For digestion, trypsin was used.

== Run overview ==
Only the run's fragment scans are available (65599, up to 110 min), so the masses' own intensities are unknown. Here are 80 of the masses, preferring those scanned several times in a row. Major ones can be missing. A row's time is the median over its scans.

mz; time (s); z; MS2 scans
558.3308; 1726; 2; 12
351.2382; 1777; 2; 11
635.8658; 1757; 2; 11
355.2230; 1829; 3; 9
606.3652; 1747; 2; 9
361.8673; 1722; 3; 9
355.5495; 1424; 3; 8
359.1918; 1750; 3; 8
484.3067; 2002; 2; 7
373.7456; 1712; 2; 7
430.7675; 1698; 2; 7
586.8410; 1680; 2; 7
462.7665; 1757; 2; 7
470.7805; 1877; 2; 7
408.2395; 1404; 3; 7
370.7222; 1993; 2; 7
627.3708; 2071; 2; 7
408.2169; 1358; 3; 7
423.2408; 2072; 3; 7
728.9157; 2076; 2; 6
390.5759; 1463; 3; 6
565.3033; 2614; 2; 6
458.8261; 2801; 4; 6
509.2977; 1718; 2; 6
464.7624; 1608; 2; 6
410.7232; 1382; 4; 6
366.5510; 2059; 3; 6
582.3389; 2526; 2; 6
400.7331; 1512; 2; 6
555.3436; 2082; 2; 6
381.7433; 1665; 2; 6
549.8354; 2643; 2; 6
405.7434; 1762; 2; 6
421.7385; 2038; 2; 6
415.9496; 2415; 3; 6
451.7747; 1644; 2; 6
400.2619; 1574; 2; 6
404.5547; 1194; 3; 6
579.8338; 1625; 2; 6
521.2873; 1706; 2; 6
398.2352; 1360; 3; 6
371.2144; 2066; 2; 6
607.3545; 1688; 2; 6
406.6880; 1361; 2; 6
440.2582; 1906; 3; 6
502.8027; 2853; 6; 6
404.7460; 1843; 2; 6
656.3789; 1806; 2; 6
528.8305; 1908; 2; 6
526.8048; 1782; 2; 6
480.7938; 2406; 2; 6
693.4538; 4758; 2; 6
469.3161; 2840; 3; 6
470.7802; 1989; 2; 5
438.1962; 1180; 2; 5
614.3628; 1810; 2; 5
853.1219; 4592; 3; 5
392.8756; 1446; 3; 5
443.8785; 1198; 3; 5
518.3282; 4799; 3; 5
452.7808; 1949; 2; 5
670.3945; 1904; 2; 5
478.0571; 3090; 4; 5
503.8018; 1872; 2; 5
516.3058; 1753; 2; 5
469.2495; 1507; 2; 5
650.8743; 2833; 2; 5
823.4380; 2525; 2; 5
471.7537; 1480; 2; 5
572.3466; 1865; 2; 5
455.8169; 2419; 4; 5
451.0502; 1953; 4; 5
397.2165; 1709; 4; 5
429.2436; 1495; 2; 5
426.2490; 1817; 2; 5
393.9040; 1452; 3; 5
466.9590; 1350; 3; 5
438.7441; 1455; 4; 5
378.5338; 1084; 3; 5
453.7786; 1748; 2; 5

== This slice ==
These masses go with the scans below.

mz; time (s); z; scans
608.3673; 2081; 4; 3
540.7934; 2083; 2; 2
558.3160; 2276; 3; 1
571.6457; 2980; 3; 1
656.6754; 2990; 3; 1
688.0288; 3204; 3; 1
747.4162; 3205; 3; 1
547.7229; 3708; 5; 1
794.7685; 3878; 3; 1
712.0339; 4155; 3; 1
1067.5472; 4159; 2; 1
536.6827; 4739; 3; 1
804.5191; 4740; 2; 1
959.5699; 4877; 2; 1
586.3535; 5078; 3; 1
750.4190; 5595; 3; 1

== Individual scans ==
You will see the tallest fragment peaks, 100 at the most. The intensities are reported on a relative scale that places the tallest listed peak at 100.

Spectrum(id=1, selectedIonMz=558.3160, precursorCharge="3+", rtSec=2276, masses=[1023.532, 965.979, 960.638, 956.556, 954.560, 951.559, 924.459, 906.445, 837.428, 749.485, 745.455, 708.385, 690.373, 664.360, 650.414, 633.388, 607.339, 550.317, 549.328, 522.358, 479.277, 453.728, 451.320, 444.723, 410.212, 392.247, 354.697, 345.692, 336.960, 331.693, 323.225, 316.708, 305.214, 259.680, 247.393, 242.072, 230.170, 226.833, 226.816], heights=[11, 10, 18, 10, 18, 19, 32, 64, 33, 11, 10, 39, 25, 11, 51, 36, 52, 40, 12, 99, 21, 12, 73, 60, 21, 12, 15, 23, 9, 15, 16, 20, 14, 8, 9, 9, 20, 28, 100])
Identified fragments:
ion	m/z
y1	451.320
y2	522.358
y3	650.414
y4	749.485
b1	392.247
b2	479.277
b3	550.317
b4	607.339
b5	708.385
b6	837.428
b7	924.459
b8	1023.532
y3-17	633.388
b5-18	690.373
b7-18	906.445
tag ion	305.214
Candidate: (+304.21)-SSAGTESVQAK(+304.21) (prob. 0.99)

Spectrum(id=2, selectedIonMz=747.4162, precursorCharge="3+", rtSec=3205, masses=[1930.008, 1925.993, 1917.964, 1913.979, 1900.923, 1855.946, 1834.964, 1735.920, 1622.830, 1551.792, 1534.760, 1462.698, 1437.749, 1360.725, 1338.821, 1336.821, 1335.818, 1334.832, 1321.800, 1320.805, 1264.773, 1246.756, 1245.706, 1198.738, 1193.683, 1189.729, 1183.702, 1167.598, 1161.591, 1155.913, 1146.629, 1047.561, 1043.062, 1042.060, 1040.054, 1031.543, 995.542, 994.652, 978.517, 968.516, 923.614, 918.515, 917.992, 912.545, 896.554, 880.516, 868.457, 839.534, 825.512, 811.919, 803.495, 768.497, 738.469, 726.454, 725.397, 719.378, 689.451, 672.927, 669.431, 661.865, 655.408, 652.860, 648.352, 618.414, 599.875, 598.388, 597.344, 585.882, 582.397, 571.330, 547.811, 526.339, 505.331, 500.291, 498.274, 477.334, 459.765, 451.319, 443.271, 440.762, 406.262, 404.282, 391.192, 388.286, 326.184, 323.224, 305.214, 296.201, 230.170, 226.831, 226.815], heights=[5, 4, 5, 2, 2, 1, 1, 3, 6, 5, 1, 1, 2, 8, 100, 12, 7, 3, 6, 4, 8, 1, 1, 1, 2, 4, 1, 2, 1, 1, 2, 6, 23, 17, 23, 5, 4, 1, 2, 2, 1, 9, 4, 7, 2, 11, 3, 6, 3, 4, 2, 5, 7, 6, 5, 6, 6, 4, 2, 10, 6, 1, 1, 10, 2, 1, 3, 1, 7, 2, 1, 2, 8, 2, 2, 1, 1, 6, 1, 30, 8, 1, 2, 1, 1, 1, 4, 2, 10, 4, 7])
Identified fragments:
ion	m/z
y3	391.192
y5	880.516
y5^2+	440.762
y6	995.542
y6^2+	498.274
y7^2+	547.811
y8	1193.683
y8^2+	597.344
y9^2+	661.865
y10	1437.749
y10^2+	719.378
y11	1551.792
y12	1622.830
y12^2+	811.919
y13	1735.920
y13^2+	868.457
y14^2+	917.992
b1	406.262
b2	505.331
b3	618.414
b4	689.451
b5	803.495
b6	918.515
b7	1047.561
b8	1146.629
b9	1245.706
b10	1360.725
y6-17	978.517
y9-18^2+	652.860
y11-17	1534.760
a2	477.334
tag ion	305.214
Candidate: (+304.21)-TVLANDEVVDGK(+304.21)SER (prob. 0.99)

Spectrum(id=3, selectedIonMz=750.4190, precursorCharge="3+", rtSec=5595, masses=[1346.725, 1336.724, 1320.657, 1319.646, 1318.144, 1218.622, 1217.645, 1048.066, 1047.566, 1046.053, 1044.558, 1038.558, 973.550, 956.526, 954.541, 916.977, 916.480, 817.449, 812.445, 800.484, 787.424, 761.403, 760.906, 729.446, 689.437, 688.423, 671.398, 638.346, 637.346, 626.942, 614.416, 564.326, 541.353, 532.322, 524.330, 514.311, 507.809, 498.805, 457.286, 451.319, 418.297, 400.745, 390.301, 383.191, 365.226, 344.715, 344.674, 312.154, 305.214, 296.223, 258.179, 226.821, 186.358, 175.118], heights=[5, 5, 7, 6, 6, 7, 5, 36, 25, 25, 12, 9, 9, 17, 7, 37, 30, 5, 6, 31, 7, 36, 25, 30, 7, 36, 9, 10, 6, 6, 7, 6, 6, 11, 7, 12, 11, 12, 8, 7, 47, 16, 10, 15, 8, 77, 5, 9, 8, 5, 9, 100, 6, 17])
Identified fragments:
ion	m/z
y1	175.118
y4	541.353
y5	688.423
y5^2+	344.715
y8	973.550
y13^2+	760.906
y16^2+	916.480
b1	418.297
b3	614.416
b4	729.446
b5	800.484
y4-17	524.330
y5-17	671.398
y8-17	956.526
y10-17	1218.622
y11-17	1319.646
a1	390.301
internal-PVD	312.154
internal-PVDA	383.191
internal-FPLR	514.311
tag ion	305.214
y13^2+ iso1	761.403
y16^2+ iso1	916.977
y11-17 iso1	1320.657
Candidate: (+304.21)-LPVDALTMMGLDFPLRR (prob. 0.99)

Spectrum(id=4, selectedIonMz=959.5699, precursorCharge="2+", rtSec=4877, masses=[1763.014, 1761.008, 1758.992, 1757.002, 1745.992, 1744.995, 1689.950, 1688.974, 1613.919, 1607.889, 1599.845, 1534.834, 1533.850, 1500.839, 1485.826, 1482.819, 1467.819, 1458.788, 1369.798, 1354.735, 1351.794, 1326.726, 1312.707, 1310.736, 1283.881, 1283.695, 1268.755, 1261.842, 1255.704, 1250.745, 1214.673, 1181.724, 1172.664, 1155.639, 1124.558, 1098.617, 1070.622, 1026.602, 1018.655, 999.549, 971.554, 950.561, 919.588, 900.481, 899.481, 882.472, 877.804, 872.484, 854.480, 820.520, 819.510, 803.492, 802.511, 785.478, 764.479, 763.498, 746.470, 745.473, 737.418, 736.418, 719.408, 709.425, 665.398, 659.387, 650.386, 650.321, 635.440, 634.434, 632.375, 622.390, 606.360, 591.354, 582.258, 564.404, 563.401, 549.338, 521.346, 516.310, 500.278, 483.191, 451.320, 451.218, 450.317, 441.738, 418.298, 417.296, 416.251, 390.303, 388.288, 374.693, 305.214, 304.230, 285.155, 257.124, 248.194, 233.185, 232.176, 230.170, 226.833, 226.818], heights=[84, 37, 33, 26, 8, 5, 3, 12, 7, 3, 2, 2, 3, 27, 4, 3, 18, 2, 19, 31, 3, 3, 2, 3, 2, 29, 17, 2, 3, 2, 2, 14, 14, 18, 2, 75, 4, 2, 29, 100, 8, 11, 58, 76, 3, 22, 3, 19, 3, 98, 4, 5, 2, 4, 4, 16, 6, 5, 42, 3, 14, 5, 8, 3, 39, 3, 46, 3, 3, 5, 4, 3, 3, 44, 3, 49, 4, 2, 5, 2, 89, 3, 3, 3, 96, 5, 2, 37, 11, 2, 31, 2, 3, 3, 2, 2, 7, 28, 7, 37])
Identified fragments:
ion	m/z
y1	451.320
y2	564.404
y3	635.440
y4	763.498
y5	820.520
y6	919.588
y7	1018.655
y8	1181.724
y9	1268.755
y10	1369.798
y11	1500.839
b1	418.298
b2	549.338
b3	650.386
b4	737.418
b5	900.481
b6	999.549
b7	1098.617
b8	1155.639
b9	1283.695
b10	1354.735
b11	1467.819
y4-17	746.470
y5-17	803.492
y9-18	1250.745
y10-18	1351.794
y11-18	1482.819
b3-18	632.375
b4-18	719.408
b5-18	882.472
a1	390.303
a2	521.346
a3	622.390
a4	709.425
a5	872.484
a6	971.554
a7	1070.622
a9	1255.704
precursor-18^2+	950.561
internal-GQA	257.124
internal-VGQ	285.155
internal-TSYV	451.218
internal-MTSY	483.191
tag ion	305.214
Candidate: (+304.21)-IMTSYVVGQALK(+304.21) (prob. 0.99)

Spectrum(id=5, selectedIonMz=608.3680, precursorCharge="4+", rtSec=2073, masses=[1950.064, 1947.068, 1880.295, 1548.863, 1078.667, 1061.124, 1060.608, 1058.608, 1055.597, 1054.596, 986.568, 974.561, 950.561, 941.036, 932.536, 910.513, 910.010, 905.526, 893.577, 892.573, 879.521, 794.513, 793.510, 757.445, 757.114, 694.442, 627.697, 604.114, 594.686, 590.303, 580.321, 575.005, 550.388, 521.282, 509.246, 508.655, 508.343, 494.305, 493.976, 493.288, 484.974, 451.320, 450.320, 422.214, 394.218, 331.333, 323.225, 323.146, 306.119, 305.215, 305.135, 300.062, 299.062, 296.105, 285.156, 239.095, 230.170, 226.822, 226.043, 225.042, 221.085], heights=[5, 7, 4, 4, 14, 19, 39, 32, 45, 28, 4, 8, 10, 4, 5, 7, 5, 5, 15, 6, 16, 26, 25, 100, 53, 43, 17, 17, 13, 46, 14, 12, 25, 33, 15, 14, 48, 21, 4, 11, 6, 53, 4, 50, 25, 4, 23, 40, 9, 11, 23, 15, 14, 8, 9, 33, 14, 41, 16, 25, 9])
Identified fragments: -
Candidate: no peptide assigned

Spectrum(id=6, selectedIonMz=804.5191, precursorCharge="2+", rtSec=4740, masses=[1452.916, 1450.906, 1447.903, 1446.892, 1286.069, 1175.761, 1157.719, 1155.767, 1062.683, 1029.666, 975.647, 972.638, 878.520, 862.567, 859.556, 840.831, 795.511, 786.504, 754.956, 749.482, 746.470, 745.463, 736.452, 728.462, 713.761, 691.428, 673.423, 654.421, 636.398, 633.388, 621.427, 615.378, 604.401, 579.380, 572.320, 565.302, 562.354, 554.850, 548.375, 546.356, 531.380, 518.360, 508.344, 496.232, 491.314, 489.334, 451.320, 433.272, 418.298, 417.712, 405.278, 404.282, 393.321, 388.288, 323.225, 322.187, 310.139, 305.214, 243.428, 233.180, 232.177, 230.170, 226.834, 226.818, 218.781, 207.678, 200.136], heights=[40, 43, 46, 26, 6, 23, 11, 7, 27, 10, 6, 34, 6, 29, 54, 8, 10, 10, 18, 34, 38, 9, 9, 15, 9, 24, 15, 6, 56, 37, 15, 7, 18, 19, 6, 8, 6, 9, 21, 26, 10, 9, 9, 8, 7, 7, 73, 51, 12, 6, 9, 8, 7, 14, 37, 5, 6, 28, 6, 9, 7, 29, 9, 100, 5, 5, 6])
Identified fragments:
ion	m/z
y1	451.320
y2	579.380
y3	636.398
y4	749.482
y5	862.567
y6	975.647
y7	1062.683
y8	1175.761
b1	433.272
b2	546.356
b3	633.388
b4	746.470
b5	859.556
b6	972.638
b7	1029.666
b8	1157.719
y2-17	562.354
b3-18	615.378
b4-18	728.462
a1	405.278
a2	518.360
precursor-18^2+	795.511
tag ion	305.214
Candidate: (+304.21)-QISILLGQK(+304.21) (prob. 0.99)

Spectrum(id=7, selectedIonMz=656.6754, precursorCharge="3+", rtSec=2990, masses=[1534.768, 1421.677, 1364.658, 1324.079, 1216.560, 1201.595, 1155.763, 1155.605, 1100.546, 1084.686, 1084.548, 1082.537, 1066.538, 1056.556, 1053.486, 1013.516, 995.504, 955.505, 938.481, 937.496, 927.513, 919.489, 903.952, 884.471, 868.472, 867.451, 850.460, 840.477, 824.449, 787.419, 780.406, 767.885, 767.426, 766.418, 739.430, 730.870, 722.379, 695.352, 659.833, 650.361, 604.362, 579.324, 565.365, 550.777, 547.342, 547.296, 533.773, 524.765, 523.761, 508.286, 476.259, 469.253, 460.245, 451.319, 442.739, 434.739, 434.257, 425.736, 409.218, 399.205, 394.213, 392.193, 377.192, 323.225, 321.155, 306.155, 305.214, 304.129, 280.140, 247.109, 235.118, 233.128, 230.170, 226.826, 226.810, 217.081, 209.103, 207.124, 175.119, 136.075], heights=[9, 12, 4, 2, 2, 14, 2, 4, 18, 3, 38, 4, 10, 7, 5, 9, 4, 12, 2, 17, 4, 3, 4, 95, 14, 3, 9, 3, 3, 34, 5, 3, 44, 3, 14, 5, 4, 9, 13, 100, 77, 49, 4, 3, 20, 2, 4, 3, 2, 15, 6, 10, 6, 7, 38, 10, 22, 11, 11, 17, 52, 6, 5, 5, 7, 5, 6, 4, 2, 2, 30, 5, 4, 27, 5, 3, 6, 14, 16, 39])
Identified fragments:
ion	m/z
y1	175.119
y3	409.218
y4	508.286
y5	579.324
y6	650.361
y7	787.419
y7^2+	394.213
y8	884.471
y8^2+	442.739
y9	1013.516
y10	1100.546
y10^2+	550.777
y11	1201.595
y12	1364.658
y13	1421.677
y14	1534.768
y14^2+	767.885
b1	434.257
b2	547.342
b3	604.362
b4	767.426
b5	868.472
b6	955.505
b7	1084.548
b9^2+	659.833
b10^2+	695.352
b11^2+	730.870
b12^2+	780.406
y2-17	321.155
y3-17	392.193
y8-17	867.451
y9-18	995.504
y10-18	1082.537
b5-18	850.460
b6-18	937.496
b7-18	1066.538
a4	739.430
a5	840.477
a6	927.513
a7	1056.556
internal-PH-28	207.124
internal-HA	209.103
internal-SE	217.081
internal-PH	235.118
internal-HAA	280.140
internal-PHA	306.155
internal-PHAA	377.192
internal-PHAAV	476.259
internal-PHAAVA	547.296
imm(Y)	136.075
tag ion	305.214
Candidate: (+304.21)-ELGYTSEPHAAVAYR (prob. 0.99)

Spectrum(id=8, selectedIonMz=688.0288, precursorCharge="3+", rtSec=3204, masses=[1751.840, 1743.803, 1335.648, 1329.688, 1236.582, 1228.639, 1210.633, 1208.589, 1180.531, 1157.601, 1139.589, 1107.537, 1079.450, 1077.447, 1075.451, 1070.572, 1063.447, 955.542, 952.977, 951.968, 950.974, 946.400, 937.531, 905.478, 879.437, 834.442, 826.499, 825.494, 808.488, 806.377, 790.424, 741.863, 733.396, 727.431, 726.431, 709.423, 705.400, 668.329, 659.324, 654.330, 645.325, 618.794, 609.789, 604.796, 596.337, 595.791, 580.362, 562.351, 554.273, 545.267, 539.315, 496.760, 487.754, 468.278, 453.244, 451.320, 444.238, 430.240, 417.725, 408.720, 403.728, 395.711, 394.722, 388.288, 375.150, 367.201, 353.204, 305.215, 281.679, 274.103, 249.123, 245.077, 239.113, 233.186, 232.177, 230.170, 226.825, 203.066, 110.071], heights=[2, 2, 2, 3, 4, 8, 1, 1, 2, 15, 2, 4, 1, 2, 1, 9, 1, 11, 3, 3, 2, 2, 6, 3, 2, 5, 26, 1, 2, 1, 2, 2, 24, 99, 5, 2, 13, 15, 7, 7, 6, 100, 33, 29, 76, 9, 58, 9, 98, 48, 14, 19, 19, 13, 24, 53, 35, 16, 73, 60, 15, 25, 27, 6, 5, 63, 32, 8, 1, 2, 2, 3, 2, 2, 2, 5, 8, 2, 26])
Identified fragments:
ion	m/z
y1	451.320
y2	580.362
y3	727.431
y4	826.499
y5	955.542
y6	1070.572
y7	1157.601
y8	1228.639
y9	1329.688
b1	468.278
b2	539.315
b3	596.337
b4	733.396
b4^2+	367.201
b5	834.442
b5^2+	417.725
b6	905.478
b6^2+	453.244
b7^2+	496.760
b8	1107.537
b8^2+	554.273
b9	1236.582
b9^2+	618.794
b10	1335.648
b10^2+	668.329
b11^2+	741.863
b12^2+	806.377
y2-18	562.351
y2-18^2+	281.679
y3-18	709.423
y4-18	808.488
y5-18	937.531
y7-18	1139.589
y8-18	1210.633
b5-18^2+	408.720
b6-18^2+	444.238
b7-18^2+	487.754
b8-18^2+	545.267
b9-18^2+	609.789
b10-18^2+	659.324
a4	705.400
a9	1208.589
internal-SD	203.066
internal-HT	239.113
internal-DE	245.077
internal-ASD	274.103
internal-TASD	375.150
imm(H)	110.071
tag ion	305.215
Candidate: (+304.21)-YAGHTASDEVFEK(+304.21) (prob. 0.99)

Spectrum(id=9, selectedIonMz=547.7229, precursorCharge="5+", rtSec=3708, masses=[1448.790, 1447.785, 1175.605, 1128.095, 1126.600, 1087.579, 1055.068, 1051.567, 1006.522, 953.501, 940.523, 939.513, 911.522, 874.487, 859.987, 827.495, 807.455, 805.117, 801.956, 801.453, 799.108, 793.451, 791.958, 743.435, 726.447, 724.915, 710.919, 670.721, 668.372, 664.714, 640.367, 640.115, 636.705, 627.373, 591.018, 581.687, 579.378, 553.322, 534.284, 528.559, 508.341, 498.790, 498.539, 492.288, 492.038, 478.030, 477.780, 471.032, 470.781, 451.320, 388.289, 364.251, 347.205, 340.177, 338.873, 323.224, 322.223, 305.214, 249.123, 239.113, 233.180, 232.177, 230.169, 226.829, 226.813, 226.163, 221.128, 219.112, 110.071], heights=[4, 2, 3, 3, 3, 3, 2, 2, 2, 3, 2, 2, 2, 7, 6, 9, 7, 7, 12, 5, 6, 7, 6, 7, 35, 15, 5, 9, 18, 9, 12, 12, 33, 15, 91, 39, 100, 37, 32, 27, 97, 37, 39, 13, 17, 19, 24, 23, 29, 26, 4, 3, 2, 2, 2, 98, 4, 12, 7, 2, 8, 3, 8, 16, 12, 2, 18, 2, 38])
Identified fragments: -
Candidate: no peptide assigned

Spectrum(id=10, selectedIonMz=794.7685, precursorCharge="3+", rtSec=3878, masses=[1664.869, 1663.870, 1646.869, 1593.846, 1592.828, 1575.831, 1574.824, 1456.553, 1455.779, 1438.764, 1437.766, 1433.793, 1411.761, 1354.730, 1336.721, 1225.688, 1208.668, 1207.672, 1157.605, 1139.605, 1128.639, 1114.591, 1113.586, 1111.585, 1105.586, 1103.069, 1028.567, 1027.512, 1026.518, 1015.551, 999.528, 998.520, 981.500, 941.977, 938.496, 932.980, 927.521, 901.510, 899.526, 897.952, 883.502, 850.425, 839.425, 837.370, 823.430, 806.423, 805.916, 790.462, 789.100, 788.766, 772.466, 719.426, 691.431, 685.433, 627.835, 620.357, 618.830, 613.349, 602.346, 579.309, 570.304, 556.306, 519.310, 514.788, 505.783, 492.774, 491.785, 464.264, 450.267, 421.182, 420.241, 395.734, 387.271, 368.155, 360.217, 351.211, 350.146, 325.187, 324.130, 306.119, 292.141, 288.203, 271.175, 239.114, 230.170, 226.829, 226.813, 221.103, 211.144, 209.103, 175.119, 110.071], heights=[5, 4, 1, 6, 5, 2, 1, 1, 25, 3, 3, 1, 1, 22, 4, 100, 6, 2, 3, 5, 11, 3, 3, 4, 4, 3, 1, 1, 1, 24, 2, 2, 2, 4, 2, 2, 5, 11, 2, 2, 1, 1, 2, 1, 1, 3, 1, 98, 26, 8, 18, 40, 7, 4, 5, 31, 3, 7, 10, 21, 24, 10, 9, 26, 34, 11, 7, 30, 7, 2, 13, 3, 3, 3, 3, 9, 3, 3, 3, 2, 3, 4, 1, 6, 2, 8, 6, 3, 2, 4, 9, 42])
Identified fragments:
ion	m/z
y1	175.119
y2	288.203
y3	387.271
y6	685.433
y7	772.466
y8	901.510
y9	1015.551
y10	1128.639
y11	1225.688
y11^2+	613.349
y12	1354.730
y13	1455.779
y14	1592.828
y15	1663.870
b1	420.241
b2	519.310
b3	620.357
b4	719.426
b5	790.462
b6	927.521
b6^2+	464.264
b7	1028.567
b7^2+	514.788
b8	1157.605
b8^2+	579.309
b9^2+	627.835
b12^2+	805.916
b15^2+	941.977
b16^2+	998.520
y2-17	271.175
y8-18	883.502
y10-17^2+	556.306
y11-18	1207.672
y11-17	1208.668
y12-18	1336.721
y13-18	1437.766
y13-17	1438.764
y14-18	1574.824
y15-18^2+	823.430
b3-18	602.346
b7-18^2+	505.783
b8-18	1139.605
b8-18^2+	570.304
b9-18^2+	618.830
b14-17^2+	897.952
a4	691.431
a6	899.526
precursor-18^3+	788.766
precursor-17^3+	789.100
internal-AH	209.103
internal-PL	211.144
internal-HT-18	221.103
internal-HT	239.114
internal-PLN	325.187
internal-HTE-18	350.146
internal-HTE	368.155
imm(H)	110.071
y14-18 iso1	1575.831
y15 iso1	1664.869
Candidate: (+304.21)-DVTVAHTEPLNESNALVLR (prob. 0.99)

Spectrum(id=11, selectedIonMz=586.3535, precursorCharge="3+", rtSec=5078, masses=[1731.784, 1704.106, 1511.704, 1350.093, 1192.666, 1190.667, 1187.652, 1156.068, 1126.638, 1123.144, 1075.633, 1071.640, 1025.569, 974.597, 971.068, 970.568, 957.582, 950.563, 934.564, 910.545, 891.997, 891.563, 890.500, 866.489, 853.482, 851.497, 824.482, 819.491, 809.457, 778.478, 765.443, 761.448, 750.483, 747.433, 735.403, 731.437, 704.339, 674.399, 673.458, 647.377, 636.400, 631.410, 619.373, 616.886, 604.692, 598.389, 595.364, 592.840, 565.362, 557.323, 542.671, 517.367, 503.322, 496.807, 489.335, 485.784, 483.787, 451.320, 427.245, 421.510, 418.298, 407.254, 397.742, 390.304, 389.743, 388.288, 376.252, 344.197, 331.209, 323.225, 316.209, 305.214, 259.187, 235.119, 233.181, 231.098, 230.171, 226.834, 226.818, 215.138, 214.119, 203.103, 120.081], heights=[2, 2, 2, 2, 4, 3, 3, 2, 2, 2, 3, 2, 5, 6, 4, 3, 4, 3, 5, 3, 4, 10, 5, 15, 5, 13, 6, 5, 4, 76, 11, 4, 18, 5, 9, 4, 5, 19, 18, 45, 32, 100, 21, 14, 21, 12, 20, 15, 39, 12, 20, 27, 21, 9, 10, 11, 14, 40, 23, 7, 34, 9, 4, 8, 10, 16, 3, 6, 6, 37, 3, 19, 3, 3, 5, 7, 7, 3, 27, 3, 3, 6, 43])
Identified fragments:
ion	m/z
y1	451.320
y2	565.362
y3	636.400
y4	765.443
y5	866.489
y7	1126.638
b1	418.298
b2	517.367
b3	631.410
b4	778.478
b5	891.563
y3-17	619.373
y4-18	747.433
b4-17	761.448
b6-18	974.597
a1	390.304
a4	750.483
internal-TE-28	203.103
internal-VN	214.119
internal-LT	215.138
internal-TE	231.098
imm(F)	120.081
tag ion	305.214
Candidate: (+304.21)-IVNFLTEANK(+304.21) (prob. 0.99)

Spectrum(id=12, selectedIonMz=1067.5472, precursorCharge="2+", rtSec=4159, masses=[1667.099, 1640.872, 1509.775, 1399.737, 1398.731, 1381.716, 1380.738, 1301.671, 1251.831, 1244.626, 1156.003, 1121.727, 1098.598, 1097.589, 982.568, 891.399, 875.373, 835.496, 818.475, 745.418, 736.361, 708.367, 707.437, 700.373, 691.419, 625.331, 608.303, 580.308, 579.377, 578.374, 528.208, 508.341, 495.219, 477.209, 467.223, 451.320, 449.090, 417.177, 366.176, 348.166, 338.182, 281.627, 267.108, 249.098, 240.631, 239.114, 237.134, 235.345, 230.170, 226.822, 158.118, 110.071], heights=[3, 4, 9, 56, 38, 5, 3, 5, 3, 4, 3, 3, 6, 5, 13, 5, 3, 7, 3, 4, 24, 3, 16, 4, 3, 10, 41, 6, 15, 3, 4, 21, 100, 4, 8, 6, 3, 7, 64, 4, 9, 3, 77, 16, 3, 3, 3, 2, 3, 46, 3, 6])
Identified fragments:
ion	m/z
y1	451.320
y2	508.341
y3	579.377
y4	707.437
y5	835.496
y6	982.568
y7	1097.589
y9	1301.671
y10	1398.731
b2	267.108
b3	366.176
b4	495.219
b5	608.303
b6	736.361
y5-17	818.475
y10-17	1381.716
y11-17	1509.775
b2-18	249.098
b3-18	348.166
b4-18	477.209
a2	239.114
a3	338.182
a4	467.223
a5	580.308
a6	708.367
internal-HV	237.134
internal-PGFD	417.177
imm(H)	110.071
y7 iso1	1098.598
y10 iso1	1399.737
Candidate: (+42.01)-SHVELQPGFDFQQAGK(+304.21) (prob. 0.99)

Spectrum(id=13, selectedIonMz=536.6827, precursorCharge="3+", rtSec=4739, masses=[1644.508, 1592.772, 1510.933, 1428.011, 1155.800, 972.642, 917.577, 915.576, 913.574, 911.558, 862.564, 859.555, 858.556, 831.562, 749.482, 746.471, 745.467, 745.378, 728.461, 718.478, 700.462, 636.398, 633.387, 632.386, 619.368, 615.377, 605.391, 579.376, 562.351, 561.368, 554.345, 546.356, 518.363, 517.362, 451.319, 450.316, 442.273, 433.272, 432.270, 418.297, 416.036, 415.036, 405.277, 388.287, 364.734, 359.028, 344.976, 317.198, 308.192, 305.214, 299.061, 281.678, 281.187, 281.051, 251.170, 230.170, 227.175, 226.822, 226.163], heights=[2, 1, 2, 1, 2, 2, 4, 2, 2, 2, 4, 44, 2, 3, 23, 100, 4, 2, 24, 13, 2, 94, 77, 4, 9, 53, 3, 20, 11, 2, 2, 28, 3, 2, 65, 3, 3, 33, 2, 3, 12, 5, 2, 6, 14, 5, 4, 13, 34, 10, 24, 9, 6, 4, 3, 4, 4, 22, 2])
Same neutral mass as scan 6, in a different charge state and at about the same time. Recurring here: that scan's b4, b5, b6, y1, y2, y3, y4 and y5.
Identified fragments:
ion	m/z
y1	451.319
y1^2+	226.163
y2	579.376
y3	636.398
y4	749.482
y5	862.564
b1	433.272
b2	546.356
b3	633.387
b4	746.471
b5	859.555
b6	972.642
y2-18	561.368
y2-17	562.351
y2-17^2+	281.678
y3-17	619.368
b3-18	615.377
b4-18	728.461
a1	405.277
a2	518.363
a3	605.391
a4	718.478
a5	831.562
internal-IL	227.175
tag ion	305.214
Candidate: (+304.21)-QISILLGQK(+304.21) (prob. 0.99)

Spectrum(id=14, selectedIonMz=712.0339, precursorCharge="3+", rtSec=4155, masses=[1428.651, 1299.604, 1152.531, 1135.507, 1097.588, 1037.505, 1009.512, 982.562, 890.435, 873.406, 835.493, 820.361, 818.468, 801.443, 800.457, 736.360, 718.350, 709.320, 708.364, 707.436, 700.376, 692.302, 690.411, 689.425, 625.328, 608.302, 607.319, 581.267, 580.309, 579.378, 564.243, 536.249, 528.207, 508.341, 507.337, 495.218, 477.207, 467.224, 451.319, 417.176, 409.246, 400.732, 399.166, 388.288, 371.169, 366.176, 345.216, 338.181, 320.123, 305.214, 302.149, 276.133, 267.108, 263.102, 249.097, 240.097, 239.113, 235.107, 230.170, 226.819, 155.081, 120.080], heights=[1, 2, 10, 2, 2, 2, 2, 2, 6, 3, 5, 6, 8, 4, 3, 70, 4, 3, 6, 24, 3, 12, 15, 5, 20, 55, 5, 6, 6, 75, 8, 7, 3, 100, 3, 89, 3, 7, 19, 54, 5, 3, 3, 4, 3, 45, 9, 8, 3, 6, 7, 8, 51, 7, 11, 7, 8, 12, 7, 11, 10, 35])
The same neutral mass as scan 12, at another charge and at about the same time. Recurring here: that scan's b6, y1, y2, y3, y4, y5, y6 and y7.
Identified fragments:
ion	m/z
y1	451.319
y2	508.341
y3	579.378
y4	707.436
y5	835.493
y6	982.562
y7	1097.588
b2	267.108
b3	366.176
b4	495.218
b5	608.302
b6	736.360
b8	890.435
b9	1037.505
b10	1152.531
b11	1299.604
y4-18	689.425
y4-17	690.411
y5-17	818.468
b2-18	249.097
b4-18	477.207
b6-18	718.350
b8-17	873.406
b10-17	1135.507
a2	239.113
a3	338.181
a4	467.224
a5	580.309
a6	708.364
a9	1009.512
internal-PG	155.081
internal-FD-28	235.107
internal-FD	263.102
internal-FQ	276.133
internal-PGF	302.149
internal-GFD	320.123
internal-PGFD	417.176
internal-PGFDF	564.243
internal-PGFDFQ	692.302
imm(F)	120.080
tag ion	305.214
Candidate: (+42.01)-SHVELQPGFDFQQAGK(+304.21) (prob. 0.99)

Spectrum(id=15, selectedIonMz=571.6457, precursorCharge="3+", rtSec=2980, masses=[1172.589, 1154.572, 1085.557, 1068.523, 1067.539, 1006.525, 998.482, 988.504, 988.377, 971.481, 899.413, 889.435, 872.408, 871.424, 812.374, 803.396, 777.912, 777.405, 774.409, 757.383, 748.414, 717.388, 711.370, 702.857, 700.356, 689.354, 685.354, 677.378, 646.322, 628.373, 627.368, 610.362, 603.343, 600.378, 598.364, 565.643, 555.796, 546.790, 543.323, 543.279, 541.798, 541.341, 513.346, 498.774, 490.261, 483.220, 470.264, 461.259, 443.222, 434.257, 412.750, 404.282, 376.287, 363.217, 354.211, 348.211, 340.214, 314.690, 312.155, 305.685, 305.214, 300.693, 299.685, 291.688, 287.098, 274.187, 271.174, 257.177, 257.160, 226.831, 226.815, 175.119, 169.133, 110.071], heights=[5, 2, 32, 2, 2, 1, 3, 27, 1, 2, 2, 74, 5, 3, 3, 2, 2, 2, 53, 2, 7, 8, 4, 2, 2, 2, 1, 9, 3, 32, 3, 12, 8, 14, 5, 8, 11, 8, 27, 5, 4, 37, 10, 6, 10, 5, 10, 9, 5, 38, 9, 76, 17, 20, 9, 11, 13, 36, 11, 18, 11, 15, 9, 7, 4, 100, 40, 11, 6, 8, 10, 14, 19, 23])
Identified fragments:
ion	m/z
y1	175.119
y2	274.187
y4	490.261
y5	603.343
y6	717.388
y7	774.409
y8	889.435
y9	988.504
y10	1085.557
y10^2+	543.279
y11	1172.589
b1	404.282
b2	541.341
b2^2+	271.174
b3	628.373
b3^2+	314.690
b4^2+	363.217
b5^2+	412.750
b6^2+	470.264
b7^2+	498.774
b8^2+	555.796
y2-17	257.160
y6-17	700.356
y7-17	757.383
y8-18	871.424
y8-17	872.408
y9-17	971.481
y10-18	1067.539
y10-17	1068.523
y11-18	1154.572
y12-18^2+	646.322
b3-18	610.362
b3-18^2+	305.685
b4-18^2+	354.211
b6-18^2+	461.259
b8-18^2+	546.790
b11-18^2+	711.370
a1	376.287
a2	513.346
a3	600.378
precursor-18^3+	565.643
internal-DGN	287.098
internal-PVD	312.155
internal-PVDGN	483.220
imm(H)	110.071
tag ion	305.214
Candidate: (+304.21)-VHSPVDGNITDVR (prob. 0.99)
Apparently also in the isolation window: (+304.21)-IGSDAYNQGLSER, 3+, precursor 571.96. Ions: b4 677.378, y6 689.354, b5 748.414, y7 803.396

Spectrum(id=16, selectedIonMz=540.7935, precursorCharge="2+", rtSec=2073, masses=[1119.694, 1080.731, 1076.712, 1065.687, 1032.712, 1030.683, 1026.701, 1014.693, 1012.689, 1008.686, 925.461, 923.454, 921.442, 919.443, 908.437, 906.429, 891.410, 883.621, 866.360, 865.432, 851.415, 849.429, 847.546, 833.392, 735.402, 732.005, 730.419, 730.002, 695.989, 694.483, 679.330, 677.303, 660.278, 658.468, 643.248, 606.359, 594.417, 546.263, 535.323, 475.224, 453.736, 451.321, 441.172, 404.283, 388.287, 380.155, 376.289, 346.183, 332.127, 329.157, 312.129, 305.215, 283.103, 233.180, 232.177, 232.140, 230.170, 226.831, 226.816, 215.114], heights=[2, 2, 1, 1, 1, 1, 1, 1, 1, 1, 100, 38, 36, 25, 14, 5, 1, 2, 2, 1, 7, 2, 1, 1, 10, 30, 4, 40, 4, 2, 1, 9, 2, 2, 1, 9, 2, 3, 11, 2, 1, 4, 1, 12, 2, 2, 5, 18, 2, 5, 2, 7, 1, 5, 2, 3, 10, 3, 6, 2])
Identified fragments:
ion	m/z
y2	232.140
y3	346.183
y4	475.224
y5	546.263
y6	677.303
b1	404.283
b2	535.323
b3	606.359
b4	735.402
y2-17	215.114
y3-17	329.157
y6-17	660.278
a1	376.289
tag ion	305.215
Candidate: (+304.21)-VMAENGR (prob. 0.98)

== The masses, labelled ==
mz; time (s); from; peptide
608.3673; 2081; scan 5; unknown
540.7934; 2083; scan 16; (+304.21)-VMAENGR
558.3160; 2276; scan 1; (+304.21)-SSAGTESVQAK(+304.21)
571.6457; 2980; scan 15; (+304.21)-VHSPVDGNITDVR
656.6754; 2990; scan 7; (+304.21)-ELGYTSEPHAAVAYR
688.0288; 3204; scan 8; (+304.21)-YAGHTASDEVFEK(+304.21)
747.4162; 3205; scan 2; (+304.21)-TVLANDEVVDGK(+304.21)SER
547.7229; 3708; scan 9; unknown
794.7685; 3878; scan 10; (+304.21)-DVTVAHTEPLNESNALVLR
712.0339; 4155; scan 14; (+42.01)-SHVELQPGFDFQQAGK(+304.21)
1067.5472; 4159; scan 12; (+42.01)-SHVELQPGFDFQQAGK(+304.21)
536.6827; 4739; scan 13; (+304.21)-QISILLGQK(+304.21)
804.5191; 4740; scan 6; (+304.21)-QISILLGQK(+304.21)
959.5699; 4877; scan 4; (+304.21)-IMTSYVVGQALK(+304.21)
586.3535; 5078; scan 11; (+304.21)-IVNFLTEANK(+304.21)
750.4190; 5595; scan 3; (+304.21)-LPVDALTMMGLDFPLRR